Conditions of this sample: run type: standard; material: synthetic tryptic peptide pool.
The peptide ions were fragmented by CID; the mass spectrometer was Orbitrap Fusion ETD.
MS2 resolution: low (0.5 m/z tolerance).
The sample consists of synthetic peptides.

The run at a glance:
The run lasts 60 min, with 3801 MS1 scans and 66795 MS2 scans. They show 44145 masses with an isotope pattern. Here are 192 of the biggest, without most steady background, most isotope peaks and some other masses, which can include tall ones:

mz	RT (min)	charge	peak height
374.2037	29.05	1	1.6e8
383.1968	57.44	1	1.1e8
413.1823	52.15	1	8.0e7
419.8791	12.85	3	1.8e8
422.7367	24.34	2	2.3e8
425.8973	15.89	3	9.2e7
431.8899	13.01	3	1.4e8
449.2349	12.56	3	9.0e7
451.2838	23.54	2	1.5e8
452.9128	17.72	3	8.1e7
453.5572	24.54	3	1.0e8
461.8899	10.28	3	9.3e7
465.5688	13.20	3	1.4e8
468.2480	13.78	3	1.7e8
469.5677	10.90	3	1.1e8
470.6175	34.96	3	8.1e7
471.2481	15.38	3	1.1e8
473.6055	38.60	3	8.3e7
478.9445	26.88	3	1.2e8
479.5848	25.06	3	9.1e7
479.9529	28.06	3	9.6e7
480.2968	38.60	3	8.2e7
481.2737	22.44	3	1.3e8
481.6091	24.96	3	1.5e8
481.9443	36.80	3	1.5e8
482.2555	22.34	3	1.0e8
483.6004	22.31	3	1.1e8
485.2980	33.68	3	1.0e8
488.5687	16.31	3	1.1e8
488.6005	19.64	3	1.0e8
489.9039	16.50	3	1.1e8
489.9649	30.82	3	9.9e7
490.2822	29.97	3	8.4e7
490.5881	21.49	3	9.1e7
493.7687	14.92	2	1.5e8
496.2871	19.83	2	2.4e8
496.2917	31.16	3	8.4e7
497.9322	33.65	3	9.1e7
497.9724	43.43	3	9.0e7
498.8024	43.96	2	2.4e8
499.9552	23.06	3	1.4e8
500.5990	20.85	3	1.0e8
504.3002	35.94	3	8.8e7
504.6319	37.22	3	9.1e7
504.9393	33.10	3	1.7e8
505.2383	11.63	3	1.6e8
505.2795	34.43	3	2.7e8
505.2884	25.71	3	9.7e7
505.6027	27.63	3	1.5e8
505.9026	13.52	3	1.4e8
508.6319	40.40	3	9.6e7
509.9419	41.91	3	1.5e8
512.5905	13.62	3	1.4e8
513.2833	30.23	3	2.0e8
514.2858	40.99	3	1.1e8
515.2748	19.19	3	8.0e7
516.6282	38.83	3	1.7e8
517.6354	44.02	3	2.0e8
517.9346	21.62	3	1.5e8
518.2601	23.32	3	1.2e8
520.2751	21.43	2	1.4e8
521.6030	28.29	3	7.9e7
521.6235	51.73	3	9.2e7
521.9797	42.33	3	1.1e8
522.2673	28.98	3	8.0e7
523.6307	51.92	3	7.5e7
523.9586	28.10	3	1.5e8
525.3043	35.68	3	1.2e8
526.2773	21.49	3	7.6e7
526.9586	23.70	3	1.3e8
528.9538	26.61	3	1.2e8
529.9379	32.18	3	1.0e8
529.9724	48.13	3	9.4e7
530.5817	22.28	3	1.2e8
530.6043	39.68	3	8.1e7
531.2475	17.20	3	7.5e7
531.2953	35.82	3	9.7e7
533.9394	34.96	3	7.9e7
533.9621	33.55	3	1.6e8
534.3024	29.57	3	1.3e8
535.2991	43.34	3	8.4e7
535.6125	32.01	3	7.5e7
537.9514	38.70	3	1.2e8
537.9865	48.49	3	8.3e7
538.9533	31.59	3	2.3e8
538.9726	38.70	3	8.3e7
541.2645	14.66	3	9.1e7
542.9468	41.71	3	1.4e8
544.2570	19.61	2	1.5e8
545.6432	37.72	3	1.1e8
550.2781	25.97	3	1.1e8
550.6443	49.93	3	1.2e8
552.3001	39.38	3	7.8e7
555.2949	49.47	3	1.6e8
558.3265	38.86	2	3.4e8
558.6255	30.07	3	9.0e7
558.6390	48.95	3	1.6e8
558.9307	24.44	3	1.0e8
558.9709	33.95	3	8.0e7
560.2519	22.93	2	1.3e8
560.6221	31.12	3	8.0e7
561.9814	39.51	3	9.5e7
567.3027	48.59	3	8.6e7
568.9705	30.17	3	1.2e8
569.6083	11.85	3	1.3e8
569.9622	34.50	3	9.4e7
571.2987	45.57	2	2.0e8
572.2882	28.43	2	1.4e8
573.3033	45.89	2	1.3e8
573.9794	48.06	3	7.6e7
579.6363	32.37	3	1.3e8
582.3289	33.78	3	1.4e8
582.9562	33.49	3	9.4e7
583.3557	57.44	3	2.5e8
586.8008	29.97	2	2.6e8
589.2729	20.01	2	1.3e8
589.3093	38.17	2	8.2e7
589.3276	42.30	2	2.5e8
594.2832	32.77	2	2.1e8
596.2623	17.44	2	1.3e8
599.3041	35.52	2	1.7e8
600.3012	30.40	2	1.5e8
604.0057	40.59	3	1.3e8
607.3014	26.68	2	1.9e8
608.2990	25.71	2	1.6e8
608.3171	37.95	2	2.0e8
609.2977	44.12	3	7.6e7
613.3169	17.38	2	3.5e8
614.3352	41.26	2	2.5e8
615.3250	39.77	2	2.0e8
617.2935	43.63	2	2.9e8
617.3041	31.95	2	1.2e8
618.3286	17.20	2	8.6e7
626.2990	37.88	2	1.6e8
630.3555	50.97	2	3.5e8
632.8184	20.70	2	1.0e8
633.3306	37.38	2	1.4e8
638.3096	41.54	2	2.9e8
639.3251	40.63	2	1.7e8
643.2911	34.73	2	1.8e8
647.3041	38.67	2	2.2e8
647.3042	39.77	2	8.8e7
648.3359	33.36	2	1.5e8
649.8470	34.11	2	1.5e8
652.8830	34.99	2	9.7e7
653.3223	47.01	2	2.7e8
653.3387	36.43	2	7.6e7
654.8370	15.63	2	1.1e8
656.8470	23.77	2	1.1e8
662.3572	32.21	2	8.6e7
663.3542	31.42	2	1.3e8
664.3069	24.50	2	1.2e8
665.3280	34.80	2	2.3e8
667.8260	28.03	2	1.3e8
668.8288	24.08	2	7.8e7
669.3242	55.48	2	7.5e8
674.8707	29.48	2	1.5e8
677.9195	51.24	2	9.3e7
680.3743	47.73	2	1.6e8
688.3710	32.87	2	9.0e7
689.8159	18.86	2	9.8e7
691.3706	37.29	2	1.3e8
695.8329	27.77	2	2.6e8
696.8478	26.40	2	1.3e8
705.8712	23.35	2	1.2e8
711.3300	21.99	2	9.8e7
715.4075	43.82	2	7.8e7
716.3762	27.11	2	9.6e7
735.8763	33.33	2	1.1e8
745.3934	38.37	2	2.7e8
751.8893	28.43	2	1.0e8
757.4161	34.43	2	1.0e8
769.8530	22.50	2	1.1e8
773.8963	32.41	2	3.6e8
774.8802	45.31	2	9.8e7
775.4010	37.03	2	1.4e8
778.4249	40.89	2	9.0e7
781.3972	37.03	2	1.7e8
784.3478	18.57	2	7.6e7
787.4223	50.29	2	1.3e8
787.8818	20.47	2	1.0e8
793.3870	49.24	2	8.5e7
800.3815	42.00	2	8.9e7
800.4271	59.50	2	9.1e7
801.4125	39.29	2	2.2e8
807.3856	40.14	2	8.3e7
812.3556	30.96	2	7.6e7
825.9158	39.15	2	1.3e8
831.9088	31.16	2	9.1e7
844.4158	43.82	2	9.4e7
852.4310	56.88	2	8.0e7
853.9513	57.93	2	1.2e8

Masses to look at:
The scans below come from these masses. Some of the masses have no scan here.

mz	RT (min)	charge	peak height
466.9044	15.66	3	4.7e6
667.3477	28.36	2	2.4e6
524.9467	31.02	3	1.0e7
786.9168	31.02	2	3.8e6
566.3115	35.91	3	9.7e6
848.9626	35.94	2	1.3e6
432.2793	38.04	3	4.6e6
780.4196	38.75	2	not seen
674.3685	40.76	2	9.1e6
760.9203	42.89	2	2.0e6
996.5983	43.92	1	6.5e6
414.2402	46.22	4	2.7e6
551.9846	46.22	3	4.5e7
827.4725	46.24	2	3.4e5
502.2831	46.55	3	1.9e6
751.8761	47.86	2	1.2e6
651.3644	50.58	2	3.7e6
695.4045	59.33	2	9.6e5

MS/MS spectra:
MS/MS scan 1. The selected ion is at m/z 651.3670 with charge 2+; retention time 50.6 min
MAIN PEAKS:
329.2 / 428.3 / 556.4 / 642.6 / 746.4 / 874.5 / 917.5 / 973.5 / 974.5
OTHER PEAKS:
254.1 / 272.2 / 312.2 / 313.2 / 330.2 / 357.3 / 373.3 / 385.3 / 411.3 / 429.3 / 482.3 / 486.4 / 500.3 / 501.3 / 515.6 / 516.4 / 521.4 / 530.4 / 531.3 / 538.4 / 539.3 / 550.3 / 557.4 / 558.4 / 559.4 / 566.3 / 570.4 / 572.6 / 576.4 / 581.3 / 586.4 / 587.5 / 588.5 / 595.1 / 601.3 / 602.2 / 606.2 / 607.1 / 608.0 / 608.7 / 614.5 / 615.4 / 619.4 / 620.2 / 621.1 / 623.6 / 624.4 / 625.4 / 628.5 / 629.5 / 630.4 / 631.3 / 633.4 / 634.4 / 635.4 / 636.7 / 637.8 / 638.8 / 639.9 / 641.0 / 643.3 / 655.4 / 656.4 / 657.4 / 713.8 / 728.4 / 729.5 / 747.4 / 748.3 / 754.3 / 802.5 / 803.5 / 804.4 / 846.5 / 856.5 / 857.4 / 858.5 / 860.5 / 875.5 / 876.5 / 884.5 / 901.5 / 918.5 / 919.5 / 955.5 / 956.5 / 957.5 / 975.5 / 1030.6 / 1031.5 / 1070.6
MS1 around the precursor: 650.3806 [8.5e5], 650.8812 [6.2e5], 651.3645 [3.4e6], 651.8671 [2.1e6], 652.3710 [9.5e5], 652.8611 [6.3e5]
Explained peaks: 329.2 -> y3 | 428.3 -> y4 | 556.4 -> y5 | 655.4 -> y6 | 802.5 -> y7 | 917.5 -> y8 | 1030.6 -> y9 | 572.6 -> y10^2 | 272.2 -> b3 | 385.3 -> b4 | 500.3 -> b5 | 746.4 -> b7 | 874.5 -> b8 | 973.5 -> b9 | 1070.6 -> b10 | 312.2 -> y3-17 | 411.3 -> y4-17 | 254.1 -> b3-18 | 482.3 -> b5-18 | 728.4 -> b7-18 | 856.5 -> b8-18 | 955.5 -> b9-18 | 357.3 -> a4 | 642.6 -> prec-18^2 | 429.3 -> y4 13C | 501.3 -> b5 13C | 557.4 -> y5 13C | 747.4 -> b7 13C | 803.5 -> y7 13C | 875.5 -> b8 13C | 918.5 -> y8 13C | 974.5 -> b9 13C | 1031.5 -> y9 13C
Call: ASLLDFVQVPGR
Conf.: almost certain, 99%

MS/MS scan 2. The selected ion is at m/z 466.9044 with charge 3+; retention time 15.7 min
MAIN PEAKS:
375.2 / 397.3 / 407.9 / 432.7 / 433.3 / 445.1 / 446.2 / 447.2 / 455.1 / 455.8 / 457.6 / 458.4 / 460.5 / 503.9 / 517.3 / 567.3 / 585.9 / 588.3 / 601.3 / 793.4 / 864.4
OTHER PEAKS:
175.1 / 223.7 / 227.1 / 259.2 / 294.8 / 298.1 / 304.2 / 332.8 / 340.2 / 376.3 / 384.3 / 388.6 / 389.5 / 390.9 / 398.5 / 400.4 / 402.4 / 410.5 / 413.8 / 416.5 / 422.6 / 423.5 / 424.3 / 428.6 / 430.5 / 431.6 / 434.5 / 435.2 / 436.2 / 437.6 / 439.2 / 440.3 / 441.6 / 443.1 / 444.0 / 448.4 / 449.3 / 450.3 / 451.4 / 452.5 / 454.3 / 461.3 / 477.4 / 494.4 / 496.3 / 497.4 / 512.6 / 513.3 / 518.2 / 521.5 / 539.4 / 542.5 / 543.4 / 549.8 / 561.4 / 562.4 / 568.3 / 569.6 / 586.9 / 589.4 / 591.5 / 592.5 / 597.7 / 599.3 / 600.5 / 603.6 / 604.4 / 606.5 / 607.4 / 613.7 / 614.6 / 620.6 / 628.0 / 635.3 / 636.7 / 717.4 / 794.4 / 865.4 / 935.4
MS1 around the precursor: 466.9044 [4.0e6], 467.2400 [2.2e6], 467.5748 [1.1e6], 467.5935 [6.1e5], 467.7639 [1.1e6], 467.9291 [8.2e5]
Explained peaks: 175.1 -> y1 | 304.2 -> y2 | 375.2 -> y3 | 446.2 -> y4 | 517.3 -> y5 | 259.2 -> y5^2 | 588.3 -> y6 | 294.8 -> y6^2 | 717.4 -> y7 | 407.9 -> y8^2 | 521.5 -> y10^2 | 585.9 -> y11^2 | 635.3 -> y12^2 | 441.6 -> b8^2 | 477.4 -> b9^2 | 340.2 -> b3-18 | 496.3 -> b4-18 | 567.3 -> b5-18 | 332.8 -> b6-18^2 | 793.4 -> b7-18 | 397.3 -> b7-18^2 | 864.4 -> b8-18 | 432.7 -> b8-18^2 | 503.9 -> b10-18^2 | 539.4 -> b11-18^2 | 376.3 -> y3 13C | 447.2 -> y4 13C | 518.2 -> y5 13C | 589.4 -> y6 13C | 794.4 -> b7-18 13C | 865.4 -> b8-18 13C
Call: EVERAPEAAAAER
Conf.: almost certain, 99%

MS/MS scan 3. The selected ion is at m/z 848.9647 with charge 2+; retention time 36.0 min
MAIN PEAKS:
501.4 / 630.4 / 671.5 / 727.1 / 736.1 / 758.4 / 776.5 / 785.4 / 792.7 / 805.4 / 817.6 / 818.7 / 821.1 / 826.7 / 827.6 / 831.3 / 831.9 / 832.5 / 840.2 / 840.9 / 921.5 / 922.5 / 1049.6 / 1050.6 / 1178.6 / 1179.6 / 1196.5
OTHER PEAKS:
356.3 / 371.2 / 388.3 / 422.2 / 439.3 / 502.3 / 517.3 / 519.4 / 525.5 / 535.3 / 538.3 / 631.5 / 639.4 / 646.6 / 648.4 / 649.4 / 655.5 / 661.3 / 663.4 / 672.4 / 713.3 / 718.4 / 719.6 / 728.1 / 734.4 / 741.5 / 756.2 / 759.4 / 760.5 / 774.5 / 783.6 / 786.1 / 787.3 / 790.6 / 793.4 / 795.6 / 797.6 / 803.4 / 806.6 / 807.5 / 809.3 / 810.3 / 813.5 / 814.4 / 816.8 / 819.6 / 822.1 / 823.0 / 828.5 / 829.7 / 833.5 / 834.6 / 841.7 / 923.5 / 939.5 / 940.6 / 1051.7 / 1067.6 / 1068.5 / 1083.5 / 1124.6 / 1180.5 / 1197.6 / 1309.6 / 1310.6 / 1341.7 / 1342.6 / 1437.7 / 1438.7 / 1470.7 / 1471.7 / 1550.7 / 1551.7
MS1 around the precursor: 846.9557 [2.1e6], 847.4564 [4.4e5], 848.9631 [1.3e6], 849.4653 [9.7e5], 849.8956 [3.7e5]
Explained peaks: 388.3 -> y3 | 501.4 -> y4 | 630.4 -> y5 | 758.4 -> y6 | 921.5 -> y7 | 1049.6 -> y8 | 1178.6 -> y9 | 1341.7 -> y10 | 671.5 -> y10^2 | 1470.7 -> y11 | 736.1 -> y11^2 | 356.3 -> b3 | 519.4 -> b4 | 648.4 -> b5 | 776.5 -> b6 | 939.5 -> b7 | 1067.6 -> b8 | 1196.5 -> b9 | 1309.6 -> b10 | 1437.7 -> b11 | 1550.7 -> b12 | 727.1 -> y11-18^2 | 646.6 -> b10-18^2 | 840.2 -> prec-18^2 | 840.9 -> prec-17^2 | 502.3 -> y4 13C | 631.5 -> y5 13C | 922.5 -> y7 13C | 940.6 -> b7 13C | 1050.6 -> y8 13C | 1068.5 -> b8 13C | 1179.6 -> y9 13C | 1197.6 -> b9 13C | 1342.6 -> y10 13C | 1438.7 -> b11 13C | 1551.7 -> b12 13C
Call: LLEYEKYQELQLK
Conf.: almost certain, 99%

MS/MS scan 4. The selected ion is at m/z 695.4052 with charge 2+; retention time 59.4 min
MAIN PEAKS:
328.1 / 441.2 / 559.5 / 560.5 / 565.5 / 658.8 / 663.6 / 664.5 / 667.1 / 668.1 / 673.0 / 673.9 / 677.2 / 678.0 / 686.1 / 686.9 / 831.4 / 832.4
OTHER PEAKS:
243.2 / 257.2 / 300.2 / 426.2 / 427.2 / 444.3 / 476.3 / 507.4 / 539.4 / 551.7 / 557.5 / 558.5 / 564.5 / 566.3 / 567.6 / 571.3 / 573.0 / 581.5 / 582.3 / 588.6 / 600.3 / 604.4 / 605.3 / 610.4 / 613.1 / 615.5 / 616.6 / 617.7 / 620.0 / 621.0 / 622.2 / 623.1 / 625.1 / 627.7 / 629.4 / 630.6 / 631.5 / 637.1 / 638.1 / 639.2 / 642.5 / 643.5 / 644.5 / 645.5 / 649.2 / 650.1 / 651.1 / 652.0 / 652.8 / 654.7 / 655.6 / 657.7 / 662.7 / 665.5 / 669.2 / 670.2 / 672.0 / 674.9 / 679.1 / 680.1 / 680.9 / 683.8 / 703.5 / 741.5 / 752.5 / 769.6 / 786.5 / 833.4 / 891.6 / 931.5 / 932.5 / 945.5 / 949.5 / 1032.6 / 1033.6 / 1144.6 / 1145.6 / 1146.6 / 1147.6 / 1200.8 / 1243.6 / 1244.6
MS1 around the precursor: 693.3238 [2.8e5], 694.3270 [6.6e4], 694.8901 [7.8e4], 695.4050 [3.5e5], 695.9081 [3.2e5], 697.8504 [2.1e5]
Explained peaks: 476.3 -> y4 | 604.4 -> y5 | 703.5 -> y6 | 832.4 -> y7 | 945.5 -> y8 | 1032.6 -> y9 | 565.5 -> y10^2 | 786.5 -> b7 | 1243.6 -> b11 | 243.2 -> b2-18 | 686.1 -> prec-18^2 | 833.4 -> y7 13C | 1033.6 -> y9 13C | 1244.6 -> b11 13C
Call: LFPSLEVKELSK
Conf.: almost certain, 99%

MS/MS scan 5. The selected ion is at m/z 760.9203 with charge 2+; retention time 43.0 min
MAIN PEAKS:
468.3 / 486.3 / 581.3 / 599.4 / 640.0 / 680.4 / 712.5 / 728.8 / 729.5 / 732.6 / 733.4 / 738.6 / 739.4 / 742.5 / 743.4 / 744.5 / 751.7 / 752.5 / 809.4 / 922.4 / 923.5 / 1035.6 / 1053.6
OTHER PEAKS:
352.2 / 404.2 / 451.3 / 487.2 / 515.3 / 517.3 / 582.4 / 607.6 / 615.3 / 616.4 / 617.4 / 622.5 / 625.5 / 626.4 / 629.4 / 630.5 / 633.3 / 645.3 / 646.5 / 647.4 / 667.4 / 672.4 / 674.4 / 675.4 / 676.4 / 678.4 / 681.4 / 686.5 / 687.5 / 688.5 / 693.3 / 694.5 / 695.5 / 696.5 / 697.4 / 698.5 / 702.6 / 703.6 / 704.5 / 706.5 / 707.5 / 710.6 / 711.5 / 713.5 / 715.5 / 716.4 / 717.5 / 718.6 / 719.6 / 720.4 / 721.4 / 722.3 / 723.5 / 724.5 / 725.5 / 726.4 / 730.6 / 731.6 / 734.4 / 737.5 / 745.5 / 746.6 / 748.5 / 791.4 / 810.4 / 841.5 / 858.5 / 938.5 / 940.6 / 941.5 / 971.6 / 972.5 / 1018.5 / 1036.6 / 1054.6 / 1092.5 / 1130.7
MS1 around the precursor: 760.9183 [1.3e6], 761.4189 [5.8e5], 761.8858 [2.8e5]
Explained peaks: 680.4 -> y6 | 809.4 -> y7 | 922.4 -> y8 | 1035.6 -> y9 | 640.0 -> y11^2 | 486.3 -> b4 | 599.4 -> b5 | 712.5 -> b6 | 841.5 -> b7 | 940.6 -> b8 | 1053.6 -> b9 | 451.3 -> y4-17 | 791.4 -> y7-18 | 694.5 -> b6-18 | 468.3 -> y4 or b4-18 | 581.3 -> y5 or b5-18 | 751.7 -> prec-18^2 | 487.2 -> b4 13C | 681.4 -> y6 13C | 713.5 -> b6 13C | 810.4 -> y7 13C | 923.5 -> y8 13C | 941.5 -> b8 13C | 1036.6 -> y9 13C | 1054.6 -> b9 13C
Call: IEDKILEVLSM[Oxidation]SK
Conf.: almost certain, 99%

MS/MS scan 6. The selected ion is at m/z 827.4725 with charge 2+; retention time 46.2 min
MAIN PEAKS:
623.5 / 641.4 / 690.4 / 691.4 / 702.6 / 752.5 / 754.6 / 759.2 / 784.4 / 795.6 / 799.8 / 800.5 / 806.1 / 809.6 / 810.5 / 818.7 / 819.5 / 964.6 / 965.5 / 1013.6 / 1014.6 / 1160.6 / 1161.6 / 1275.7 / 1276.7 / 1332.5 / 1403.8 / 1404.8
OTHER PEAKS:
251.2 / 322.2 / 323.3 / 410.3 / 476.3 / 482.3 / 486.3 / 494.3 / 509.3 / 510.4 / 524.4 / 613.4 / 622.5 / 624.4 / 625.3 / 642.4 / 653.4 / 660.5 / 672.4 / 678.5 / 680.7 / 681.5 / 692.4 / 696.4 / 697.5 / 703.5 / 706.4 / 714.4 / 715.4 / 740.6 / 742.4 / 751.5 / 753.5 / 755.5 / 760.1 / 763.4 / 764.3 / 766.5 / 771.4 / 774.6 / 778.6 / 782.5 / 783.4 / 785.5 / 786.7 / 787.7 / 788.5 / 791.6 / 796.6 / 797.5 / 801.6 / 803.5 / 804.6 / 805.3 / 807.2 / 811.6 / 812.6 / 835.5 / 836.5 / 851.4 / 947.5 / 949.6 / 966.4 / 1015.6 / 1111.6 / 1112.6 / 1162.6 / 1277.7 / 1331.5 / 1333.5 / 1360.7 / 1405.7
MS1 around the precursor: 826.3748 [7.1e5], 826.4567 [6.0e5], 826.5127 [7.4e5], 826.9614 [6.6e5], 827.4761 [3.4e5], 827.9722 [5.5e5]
Explained peaks: 690.4 -> y6 | 803.5 -> y7 | 1013.6 -> y9 | 1160.6 -> y10 | 1275.7 -> y11 | 1403.8 -> y12 | 702.6 -> y12^2 | 251.2 -> b2 | 494.3 -> b4 | 641.4 -> b5 | 851.4 -> b7 | 964.6 -> b8 | 1360.7 -> b12 | 476.3 -> b4-18 | 947.5 -> b8-17 | 613.4 -> a5 | 818.7 -> prec-18^2 | 642.4 -> b5 13C | 691.4 -> y6 13C | 965.5 -> b8 13C | 1014.6 -> y9 13C | 1161.6 -> y10 13C | 1276.7 -> y11 13C | 1404.8 -> y12 13C
Call: HLKDFPILPGEIFK
Conf.: almost certain, 99%

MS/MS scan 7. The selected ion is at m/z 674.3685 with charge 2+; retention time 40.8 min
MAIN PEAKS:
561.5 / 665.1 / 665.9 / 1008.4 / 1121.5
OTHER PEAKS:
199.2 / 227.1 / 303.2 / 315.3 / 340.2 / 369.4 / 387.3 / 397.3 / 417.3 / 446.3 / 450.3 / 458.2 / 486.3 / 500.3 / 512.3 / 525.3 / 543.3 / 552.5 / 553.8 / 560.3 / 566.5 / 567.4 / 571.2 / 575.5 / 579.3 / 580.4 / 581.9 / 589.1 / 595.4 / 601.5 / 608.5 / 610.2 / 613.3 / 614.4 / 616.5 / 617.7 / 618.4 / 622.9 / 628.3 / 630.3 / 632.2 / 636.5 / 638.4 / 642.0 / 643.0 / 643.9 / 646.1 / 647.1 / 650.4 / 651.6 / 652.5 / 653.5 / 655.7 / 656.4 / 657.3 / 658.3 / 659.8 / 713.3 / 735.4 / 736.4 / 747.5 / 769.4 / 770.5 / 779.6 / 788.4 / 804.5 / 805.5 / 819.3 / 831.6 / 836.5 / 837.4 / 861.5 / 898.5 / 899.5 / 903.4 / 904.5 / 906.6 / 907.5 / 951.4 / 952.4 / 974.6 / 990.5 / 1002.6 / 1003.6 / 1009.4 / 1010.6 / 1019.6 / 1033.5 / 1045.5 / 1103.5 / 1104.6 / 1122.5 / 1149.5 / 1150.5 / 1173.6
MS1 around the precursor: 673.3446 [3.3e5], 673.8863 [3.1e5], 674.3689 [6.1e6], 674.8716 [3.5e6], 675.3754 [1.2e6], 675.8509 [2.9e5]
Explained peaks: 303.2 -> y3 | 450.3 -> y4 | 579.3 -> y5 | 735.4 -> y7 | 836.5 -> y8 | 951.4 -> y9 | 1008.4 -> y10 | 1121.5 -> y11 | 561.5 -> y11^2 | 227.1 -> b2 | 340.2 -> b3 | 397.3 -> b4 | 512.3 -> b5 | 613.3 -> b6 | 769.4 -> b8 | 898.5 -> b9 | 1045.5 -> b10 | 1173.6 -> b12 | 990.5 -> y10-18 | 552.5 -> y11-18^2 | 595.4 -> b6-18 | 199.2 -> a2 | 665.1 -> prec-18^2 | 580.4 -> y5 13C | 614.4 -> b6 13C | 736.4 -> y7 13C | 770.5 -> b8 13C | 837.4 -> y8 13C | 899.5 -> b9 13C | 952.4 -> y9 13C | 1009.4 -> y10 13C | 1122.5 -> y11 13C
Call: IIIGDTGVEFGAR
Conf.: almost certain, 99%

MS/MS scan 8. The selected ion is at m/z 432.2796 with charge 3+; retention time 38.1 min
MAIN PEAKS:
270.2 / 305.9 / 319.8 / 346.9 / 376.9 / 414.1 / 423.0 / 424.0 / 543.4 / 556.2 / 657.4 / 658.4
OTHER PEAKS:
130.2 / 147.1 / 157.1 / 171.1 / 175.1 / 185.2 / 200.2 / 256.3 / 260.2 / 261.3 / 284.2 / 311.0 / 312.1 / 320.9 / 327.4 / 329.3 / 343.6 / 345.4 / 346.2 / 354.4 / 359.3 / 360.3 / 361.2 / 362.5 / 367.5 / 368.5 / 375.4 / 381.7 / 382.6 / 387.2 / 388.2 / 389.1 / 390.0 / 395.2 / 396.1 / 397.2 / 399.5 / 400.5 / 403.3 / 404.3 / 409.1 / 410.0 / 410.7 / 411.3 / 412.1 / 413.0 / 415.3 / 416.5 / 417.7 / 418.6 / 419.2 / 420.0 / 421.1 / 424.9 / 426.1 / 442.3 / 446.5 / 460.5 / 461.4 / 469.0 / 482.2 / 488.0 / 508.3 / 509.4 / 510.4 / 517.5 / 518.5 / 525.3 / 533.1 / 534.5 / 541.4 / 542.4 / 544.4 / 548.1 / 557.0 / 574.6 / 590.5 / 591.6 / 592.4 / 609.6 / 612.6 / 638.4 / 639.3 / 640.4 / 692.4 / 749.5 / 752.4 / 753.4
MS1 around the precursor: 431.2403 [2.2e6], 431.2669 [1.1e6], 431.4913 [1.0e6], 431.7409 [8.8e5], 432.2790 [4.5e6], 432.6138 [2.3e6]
Explained peaks: 147.1 -> y1 | 260.2 -> y2 | 359.3 -> y3 | 543.4 -> y5 | 657.4 -> y6 | 329.3 -> y6^2 | 556.2 -> y10^2 | 185.2 -> b2 | 442.3 -> b4 | 270.2 -> b5^2 | 638.4 -> b6 | 319.8 -> b6^2 | 752.4 -> b7 | 376.9 -> b7^2 | 518.5 -> b10^2 | 469.0 -> b9^2 or y9-18^2 | 360.3 -> y3 13C | 544.4 -> y5 13C | 639.3 -> b6 13C | 658.4 -> y6 13C | 753.4 -> b7 13C
Call: ALRTPVNLAVLK
Conf.: almost certain, 99%

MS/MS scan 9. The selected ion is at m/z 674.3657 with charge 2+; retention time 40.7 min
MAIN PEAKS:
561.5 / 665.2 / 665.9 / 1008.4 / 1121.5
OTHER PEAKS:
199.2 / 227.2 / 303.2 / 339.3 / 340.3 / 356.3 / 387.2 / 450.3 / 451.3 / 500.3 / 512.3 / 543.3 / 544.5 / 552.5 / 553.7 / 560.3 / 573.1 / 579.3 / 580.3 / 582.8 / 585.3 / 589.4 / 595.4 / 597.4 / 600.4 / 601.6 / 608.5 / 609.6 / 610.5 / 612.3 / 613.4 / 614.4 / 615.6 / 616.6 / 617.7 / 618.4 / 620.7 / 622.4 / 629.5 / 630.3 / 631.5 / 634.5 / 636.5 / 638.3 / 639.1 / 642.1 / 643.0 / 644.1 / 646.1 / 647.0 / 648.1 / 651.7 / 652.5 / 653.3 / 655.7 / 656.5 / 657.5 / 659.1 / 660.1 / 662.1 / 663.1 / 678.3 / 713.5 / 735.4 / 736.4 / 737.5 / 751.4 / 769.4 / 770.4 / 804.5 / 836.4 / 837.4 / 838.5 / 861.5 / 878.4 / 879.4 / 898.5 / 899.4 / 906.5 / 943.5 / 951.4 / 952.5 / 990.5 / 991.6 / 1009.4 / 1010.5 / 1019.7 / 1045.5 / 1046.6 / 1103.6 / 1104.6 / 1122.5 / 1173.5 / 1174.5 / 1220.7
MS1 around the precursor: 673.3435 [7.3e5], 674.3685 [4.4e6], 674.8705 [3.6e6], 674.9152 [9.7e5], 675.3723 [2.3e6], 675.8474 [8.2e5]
The same precursor as scan 7 and at about the same time. The peaks in common include scan 7's y4, y5, y7, y8, y9, y10, y11 and y11^2.
Explained peaks: 303.2 -> y3 | 450.3 -> y4 | 579.3 -> y5 | 678.3 -> y6 | 735.4 -> y7 | 836.4 -> y8 | 951.4 -> y9 | 1008.4 -> y10 | 1121.5 -> y11 | 561.5 -> y11^2 | 227.2 -> b2 | 340.3 -> b3 | 512.3 -> b5 | 613.4 -> b6 | 769.4 -> b8 | 898.5 -> b9 | 1045.5 -> b10 | 1173.5 -> b12 | 990.5 -> y10-18 | 1103.6 -> y11-18 | 552.5 -> y11-18^2 | 595.4 -> b6-18 | 652.5 -> b7-18 | 751.4 -> b8-18 | 199.2 -> a2 | 665.2 -> prec-18^2 | 451.3 -> y4 13C | 580.3 -> y5 13C | 614.4 -> b6 13C | 653.3 -> b7-18 13C | 736.4 -> y7 13C | 770.4 -> b8 13C | 837.4 -> y8 13C | 899.4 -> b9 13C | 991.6 -> y10-18 13C | 1009.4 -> y10 13C | 1046.6 -> b10 13C | 1122.5 -> y11 13C | 1174.5 -> b12 13C
Call: IIIGDTGVEFGAR
Conf.: almost certain, 99%

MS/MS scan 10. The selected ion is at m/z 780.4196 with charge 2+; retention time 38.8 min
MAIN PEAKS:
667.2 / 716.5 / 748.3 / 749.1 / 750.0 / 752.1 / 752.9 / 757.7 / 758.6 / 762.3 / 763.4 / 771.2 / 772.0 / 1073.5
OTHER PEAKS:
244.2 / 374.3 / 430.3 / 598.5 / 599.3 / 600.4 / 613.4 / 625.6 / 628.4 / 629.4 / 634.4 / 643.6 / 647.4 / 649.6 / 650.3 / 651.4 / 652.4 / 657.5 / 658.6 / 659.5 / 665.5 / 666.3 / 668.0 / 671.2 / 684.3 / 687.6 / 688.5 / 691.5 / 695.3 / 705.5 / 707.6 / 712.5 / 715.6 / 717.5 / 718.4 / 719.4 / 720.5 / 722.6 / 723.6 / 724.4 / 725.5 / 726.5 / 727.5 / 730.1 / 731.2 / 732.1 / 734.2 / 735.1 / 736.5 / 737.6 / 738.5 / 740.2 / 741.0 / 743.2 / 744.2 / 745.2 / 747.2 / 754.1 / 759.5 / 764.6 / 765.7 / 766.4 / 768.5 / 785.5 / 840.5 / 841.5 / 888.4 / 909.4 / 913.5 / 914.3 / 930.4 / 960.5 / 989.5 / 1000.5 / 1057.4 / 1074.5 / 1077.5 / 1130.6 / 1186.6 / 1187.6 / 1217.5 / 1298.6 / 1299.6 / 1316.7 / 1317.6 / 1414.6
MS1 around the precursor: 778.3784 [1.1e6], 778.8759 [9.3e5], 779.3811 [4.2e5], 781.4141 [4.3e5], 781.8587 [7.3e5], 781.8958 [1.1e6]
Explained peaks: 244.2 -> y2 | 430.3 -> y4 | 671.2 -> y7 | 785.5 -> y8 | 913.5 -> y9 | 1073.5 -> y10 | 1186.6 -> y11 | 374.3 -> b3 | 647.4 -> b5 | 960.5 -> b8 | 1130.6 -> b10 | 1217.5 -> b11 | 1316.7 -> b12 | 768.5 -> y8-17 | 1000.5 -> b9-17 | 1298.6 -> b12-18 | 989.5 -> a9 | 771.2 -> prec-18^2 | 914.3 -> y9 13C | 1074.5 -> y10 13C | 1187.6 -> y11 13C | 1317.6 -> b12 13C
Call: LLM[Oxidation]IC[Carbamidomethyl]QNAGISVPK
Conf.: almost certain, 99%

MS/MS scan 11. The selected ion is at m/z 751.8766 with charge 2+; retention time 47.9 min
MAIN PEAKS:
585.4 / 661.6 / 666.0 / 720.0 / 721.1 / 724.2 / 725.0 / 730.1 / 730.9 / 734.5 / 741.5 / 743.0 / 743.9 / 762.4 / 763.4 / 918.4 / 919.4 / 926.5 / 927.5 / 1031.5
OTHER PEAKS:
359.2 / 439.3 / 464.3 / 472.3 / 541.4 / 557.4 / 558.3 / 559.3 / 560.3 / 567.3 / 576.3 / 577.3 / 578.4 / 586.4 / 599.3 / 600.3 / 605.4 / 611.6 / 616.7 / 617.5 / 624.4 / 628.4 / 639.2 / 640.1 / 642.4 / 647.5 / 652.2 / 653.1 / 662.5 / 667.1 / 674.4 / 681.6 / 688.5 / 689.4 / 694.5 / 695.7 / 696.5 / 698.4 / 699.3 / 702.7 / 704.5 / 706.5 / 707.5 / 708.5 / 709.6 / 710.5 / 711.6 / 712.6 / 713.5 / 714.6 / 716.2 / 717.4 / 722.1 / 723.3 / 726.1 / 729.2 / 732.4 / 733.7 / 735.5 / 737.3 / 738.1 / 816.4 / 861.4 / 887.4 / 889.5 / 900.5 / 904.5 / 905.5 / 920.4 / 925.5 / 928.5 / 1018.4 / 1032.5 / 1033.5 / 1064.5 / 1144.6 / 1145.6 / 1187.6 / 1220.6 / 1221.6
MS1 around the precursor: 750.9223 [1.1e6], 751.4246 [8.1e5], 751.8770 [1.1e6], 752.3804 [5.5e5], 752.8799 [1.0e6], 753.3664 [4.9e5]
Explained peaks: 439.3 -> y3 | 599.3 -> y4 | 762.4 -> y5 | 861.4 -> y6 | 918.4 -> y7 | 1031.5 -> y8 | 1144.6 -> y9 | 666.0 -> y10^2 | 359.2 -> b3 | 472.3 -> b4 | 585.4 -> b5 | 642.4 -> b6 | 741.5 -> b7 | 904.5 -> b8 | 1064.5 -> b9 | 1220.6 -> b10 | 661.6 -> b11^2 | 567.3 -> b5-18 | 624.4 -> b6-18 | 557.4 -> a5 | 743.0 -> prec-18^2 | 586.4 -> b5 13C | 763.4 -> y5 13C | 905.5 -> b8 13C | 919.4 -> y7 13C | 1032.5 -> y8 13C | 1145.6 -> y9 13C | 1221.6 -> b10 13C
Call: TAWILGVYC[Carbamidomethyl]RTY
Conf.: almost certain, 99%

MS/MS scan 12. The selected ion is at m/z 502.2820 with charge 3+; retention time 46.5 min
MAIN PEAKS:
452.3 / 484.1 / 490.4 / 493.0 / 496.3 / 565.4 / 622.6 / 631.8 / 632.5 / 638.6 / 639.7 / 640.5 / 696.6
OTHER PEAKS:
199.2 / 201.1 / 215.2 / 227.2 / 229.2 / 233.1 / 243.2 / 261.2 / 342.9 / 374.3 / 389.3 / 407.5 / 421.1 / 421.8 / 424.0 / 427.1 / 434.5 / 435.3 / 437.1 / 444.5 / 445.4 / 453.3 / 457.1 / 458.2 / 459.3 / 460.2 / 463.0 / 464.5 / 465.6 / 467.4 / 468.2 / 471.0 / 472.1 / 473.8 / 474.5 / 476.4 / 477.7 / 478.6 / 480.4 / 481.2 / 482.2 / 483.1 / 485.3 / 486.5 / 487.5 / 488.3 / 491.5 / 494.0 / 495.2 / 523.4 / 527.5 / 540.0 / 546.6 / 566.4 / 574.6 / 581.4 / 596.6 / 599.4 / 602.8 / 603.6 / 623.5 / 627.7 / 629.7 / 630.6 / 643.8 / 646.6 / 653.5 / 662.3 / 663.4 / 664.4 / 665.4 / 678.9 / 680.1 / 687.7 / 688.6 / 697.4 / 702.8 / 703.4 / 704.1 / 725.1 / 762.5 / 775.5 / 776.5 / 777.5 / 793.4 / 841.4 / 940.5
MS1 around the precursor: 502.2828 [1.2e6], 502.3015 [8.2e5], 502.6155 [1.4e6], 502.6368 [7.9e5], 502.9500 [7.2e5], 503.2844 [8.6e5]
Against scan 5, the neutral mass is about 16.00 Da lighter. Shared peaks include that scan's b5, b7 and b8. Moved by the same mass, divided by the ion's charge: that scan's y6 to 664.4, y7 to 793.4, y11^2 to 631.8.
Explained peaks: 452.3 -> y4 | 565.4 -> y5 | 664.4 -> y6 | 793.4 -> y7 | 631.8 -> y11^2 | 696.6 -> y12^2 | 243.2 -> b2 | 599.4 -> b5 | 841.4 -> b7 | 421.1 -> b7^2 | 940.5 -> b8 | 471.0 -> b8^2 | 215.2 -> a2 | 496.3 -> prec-18^3 | 453.3 -> y4 13C | 566.4 -> y5 13C | 665.4 -> y6 13C
Call: IEDKILEVLSMSK
Conf.: almost certain, 99%

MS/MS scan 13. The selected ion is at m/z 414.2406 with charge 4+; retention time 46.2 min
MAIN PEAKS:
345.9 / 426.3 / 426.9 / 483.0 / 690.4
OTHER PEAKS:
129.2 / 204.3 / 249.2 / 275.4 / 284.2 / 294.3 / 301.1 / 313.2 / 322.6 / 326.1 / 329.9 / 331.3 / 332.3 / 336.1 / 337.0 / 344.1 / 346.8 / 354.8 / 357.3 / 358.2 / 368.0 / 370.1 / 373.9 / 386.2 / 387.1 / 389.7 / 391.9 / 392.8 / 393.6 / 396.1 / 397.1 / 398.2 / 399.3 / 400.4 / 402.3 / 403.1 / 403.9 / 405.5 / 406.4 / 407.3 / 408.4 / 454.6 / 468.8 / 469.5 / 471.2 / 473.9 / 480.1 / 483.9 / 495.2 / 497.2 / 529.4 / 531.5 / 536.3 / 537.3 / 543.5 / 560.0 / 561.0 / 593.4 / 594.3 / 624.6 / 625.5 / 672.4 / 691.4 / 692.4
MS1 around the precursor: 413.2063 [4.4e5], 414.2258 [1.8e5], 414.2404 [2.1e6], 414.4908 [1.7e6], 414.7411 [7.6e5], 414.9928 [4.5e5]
Explained peaks: 294.3 -> y2 | 407.3 -> y3 | 536.3 -> y4 | 593.4 -> y5 | 690.4 -> y6 | 345.9 -> y6^2 | 402.3 -> y7^2 | 426.3 -> b7^2 | 483.0 -> b8^2 | 560.0 -> b10^2 | 624.6 -> b11^2 | 408.4 -> y3 13C | 537.3 -> y4 13C | 594.3 -> y5 13C | 691.4 -> y6 13C
Call: HLKDFPILPGEIFK
Conf.: almost certain, 99%

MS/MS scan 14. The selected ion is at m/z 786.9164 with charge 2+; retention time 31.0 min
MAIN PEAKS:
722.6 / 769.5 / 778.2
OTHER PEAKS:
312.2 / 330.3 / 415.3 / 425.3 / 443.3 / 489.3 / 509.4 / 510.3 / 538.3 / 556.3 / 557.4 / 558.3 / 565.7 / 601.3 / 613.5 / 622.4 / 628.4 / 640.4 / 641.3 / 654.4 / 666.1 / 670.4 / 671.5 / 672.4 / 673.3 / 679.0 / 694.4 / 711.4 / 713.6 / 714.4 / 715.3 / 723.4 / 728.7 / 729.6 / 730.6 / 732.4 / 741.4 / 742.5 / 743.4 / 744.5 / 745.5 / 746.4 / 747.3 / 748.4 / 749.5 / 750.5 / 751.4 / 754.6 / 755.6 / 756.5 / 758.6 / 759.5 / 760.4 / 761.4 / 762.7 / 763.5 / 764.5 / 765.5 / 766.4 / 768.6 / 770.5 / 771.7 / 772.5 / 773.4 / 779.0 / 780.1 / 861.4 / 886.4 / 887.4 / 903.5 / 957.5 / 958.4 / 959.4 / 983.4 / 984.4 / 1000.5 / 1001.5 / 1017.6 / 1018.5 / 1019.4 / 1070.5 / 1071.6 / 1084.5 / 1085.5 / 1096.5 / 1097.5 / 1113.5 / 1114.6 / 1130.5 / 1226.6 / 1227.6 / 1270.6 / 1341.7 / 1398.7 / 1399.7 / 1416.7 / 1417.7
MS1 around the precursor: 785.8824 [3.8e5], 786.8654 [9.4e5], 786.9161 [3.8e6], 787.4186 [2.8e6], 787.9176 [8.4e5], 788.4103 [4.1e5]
Explained peaks: 489.3 -> y4 | 732.4 -> y6 | 1017.6 -> y9 | 722.6 -> y13^2 | 330.3 -> b3 | 443.3 -> b4 | 1084.5 -> b10 | 671.5 -> b12^2 | 1398.7 -> b13 | 772.5 -> y7-17 | 886.4 -> y8-17 | 1000.5 -> y9-17 | 1113.5 -> y10-17 | 1226.6 -> y11-17 | 312.2 -> b3-18 | 425.3 -> b4-18 | 415.3 -> a4 | 778.2 -> prec-18^2 | 773.4 -> y7-17 13C | 887.4 -> y8-17 13C | 1001.5 -> y9-17 13C | 1018.5 -> y9 13C | 1085.5 -> b10 13C | 1114.6 -> y10-17 13C | 1227.6 -> y11-17 13C | 1399.7 -> b13 13C
Call: ESILINNGSRWAGR
Conf.: almost certain, 99%

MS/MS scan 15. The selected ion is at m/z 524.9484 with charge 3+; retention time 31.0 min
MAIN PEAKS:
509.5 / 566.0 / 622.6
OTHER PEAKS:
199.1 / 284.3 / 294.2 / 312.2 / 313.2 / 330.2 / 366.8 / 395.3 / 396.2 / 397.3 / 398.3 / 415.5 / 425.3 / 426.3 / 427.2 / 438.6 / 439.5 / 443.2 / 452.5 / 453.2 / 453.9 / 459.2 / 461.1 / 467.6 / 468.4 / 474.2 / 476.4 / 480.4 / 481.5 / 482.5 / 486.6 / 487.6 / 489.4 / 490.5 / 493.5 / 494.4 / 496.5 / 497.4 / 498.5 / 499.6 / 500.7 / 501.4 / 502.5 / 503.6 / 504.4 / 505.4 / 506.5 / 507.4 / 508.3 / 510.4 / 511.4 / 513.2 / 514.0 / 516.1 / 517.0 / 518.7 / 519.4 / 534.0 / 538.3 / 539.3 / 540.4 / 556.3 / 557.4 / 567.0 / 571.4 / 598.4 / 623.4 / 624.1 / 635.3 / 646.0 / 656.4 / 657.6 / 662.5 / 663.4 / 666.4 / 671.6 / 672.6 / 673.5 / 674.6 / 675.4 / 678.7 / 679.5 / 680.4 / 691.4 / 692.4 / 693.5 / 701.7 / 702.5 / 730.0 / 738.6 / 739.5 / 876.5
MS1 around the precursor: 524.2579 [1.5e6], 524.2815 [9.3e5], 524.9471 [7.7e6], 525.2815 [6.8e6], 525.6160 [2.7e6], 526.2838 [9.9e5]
Explained peaks: 489.4 -> y4 | 452.5 -> y8^2 | 509.5 -> y9^2 | 566.0 -> y10^2 | 622.6 -> y11^2 | 312.2 -> b3-18 | 425.3 -> b4-18 | 538.3 -> b5-18 | 426.3 -> b4-18 13C | 490.5 -> y4 13C | 539.3 -> b5-18 13C
Call: ESILINNGSRWAGR
Conf.: almost certain, 99%

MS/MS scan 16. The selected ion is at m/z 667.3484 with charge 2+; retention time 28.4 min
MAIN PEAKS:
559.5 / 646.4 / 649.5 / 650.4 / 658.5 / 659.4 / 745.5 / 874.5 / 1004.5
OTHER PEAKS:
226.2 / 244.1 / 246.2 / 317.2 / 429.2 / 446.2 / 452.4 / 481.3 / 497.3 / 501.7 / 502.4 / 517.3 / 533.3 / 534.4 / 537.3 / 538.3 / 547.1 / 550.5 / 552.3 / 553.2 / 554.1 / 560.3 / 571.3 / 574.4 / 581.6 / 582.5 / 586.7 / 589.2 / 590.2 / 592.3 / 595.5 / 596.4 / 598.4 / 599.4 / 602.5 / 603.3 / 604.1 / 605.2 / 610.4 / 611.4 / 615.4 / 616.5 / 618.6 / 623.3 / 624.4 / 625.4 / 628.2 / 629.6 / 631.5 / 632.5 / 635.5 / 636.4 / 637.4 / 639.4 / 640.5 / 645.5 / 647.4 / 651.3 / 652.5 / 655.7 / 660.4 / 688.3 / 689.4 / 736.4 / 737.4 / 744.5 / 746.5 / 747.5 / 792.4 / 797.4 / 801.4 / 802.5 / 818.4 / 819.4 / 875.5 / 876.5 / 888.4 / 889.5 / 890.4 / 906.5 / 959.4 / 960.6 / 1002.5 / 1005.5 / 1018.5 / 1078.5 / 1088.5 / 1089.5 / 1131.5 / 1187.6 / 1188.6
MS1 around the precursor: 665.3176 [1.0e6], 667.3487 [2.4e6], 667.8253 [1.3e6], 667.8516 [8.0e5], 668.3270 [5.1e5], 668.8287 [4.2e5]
Explained peaks: 246.2 -> y2 | 446.2 -> y4 | 533.3 -> y5 | 646.4 -> y6 | 745.5 -> y7 | 874.5 -> y8 | 1002.5 -> y9 | 559.5 -> y10^2 | 589.2 -> b5 | 688.3 -> b6 | 801.4 -> b7 | 888.4 -> b8 | 959.4 -> b9 | 1088.5 -> b10 | 1187.6 -> b11 | 571.3 -> b5-18 | 658.5 -> prec-18^2 | 534.4 -> y5 13C | 590.2 -> b5 13C | 647.4 -> y6 13C | 746.5 -> y7 13C | 802.5 -> b7 13C | 875.5 -> y8 13C | 1089.5 -> b10 13C | 1188.6 -> b11 13C
Call: SEDKEVLSAEVK
Conf.: almost certain, 99%

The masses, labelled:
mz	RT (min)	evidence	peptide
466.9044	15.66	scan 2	EVERAPEAAAAER
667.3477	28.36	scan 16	SEDKEVLSAEVK
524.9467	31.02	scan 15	ESILINNGSRWAGR
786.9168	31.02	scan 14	ESILINNGSRWAGR
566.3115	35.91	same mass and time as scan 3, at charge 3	LLEYEKYQELQLK
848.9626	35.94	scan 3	LLEYEKYQELQLK
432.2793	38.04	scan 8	ALRTPVNLAVLK
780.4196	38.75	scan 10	LLM[Oxidation]IC[Carbamidomethyl]QNAGISVPK
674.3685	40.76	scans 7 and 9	IIIGDTGVEFGAR
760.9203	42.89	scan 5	IEDKILEVLSM[Oxidation]SK
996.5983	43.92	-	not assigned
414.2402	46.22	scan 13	HLKDFPILPGEIFK
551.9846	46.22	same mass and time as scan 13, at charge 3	HLKDFPILPGEIFK
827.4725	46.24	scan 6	HLKDFPILPGEIFK
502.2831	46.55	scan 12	IEDKILEVLSMSK
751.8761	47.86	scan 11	TAWILGVYC[Carbamidomethyl]RTY
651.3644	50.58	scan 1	ASLLDFVQVPGR
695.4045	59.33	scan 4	LFPSLEVKELSK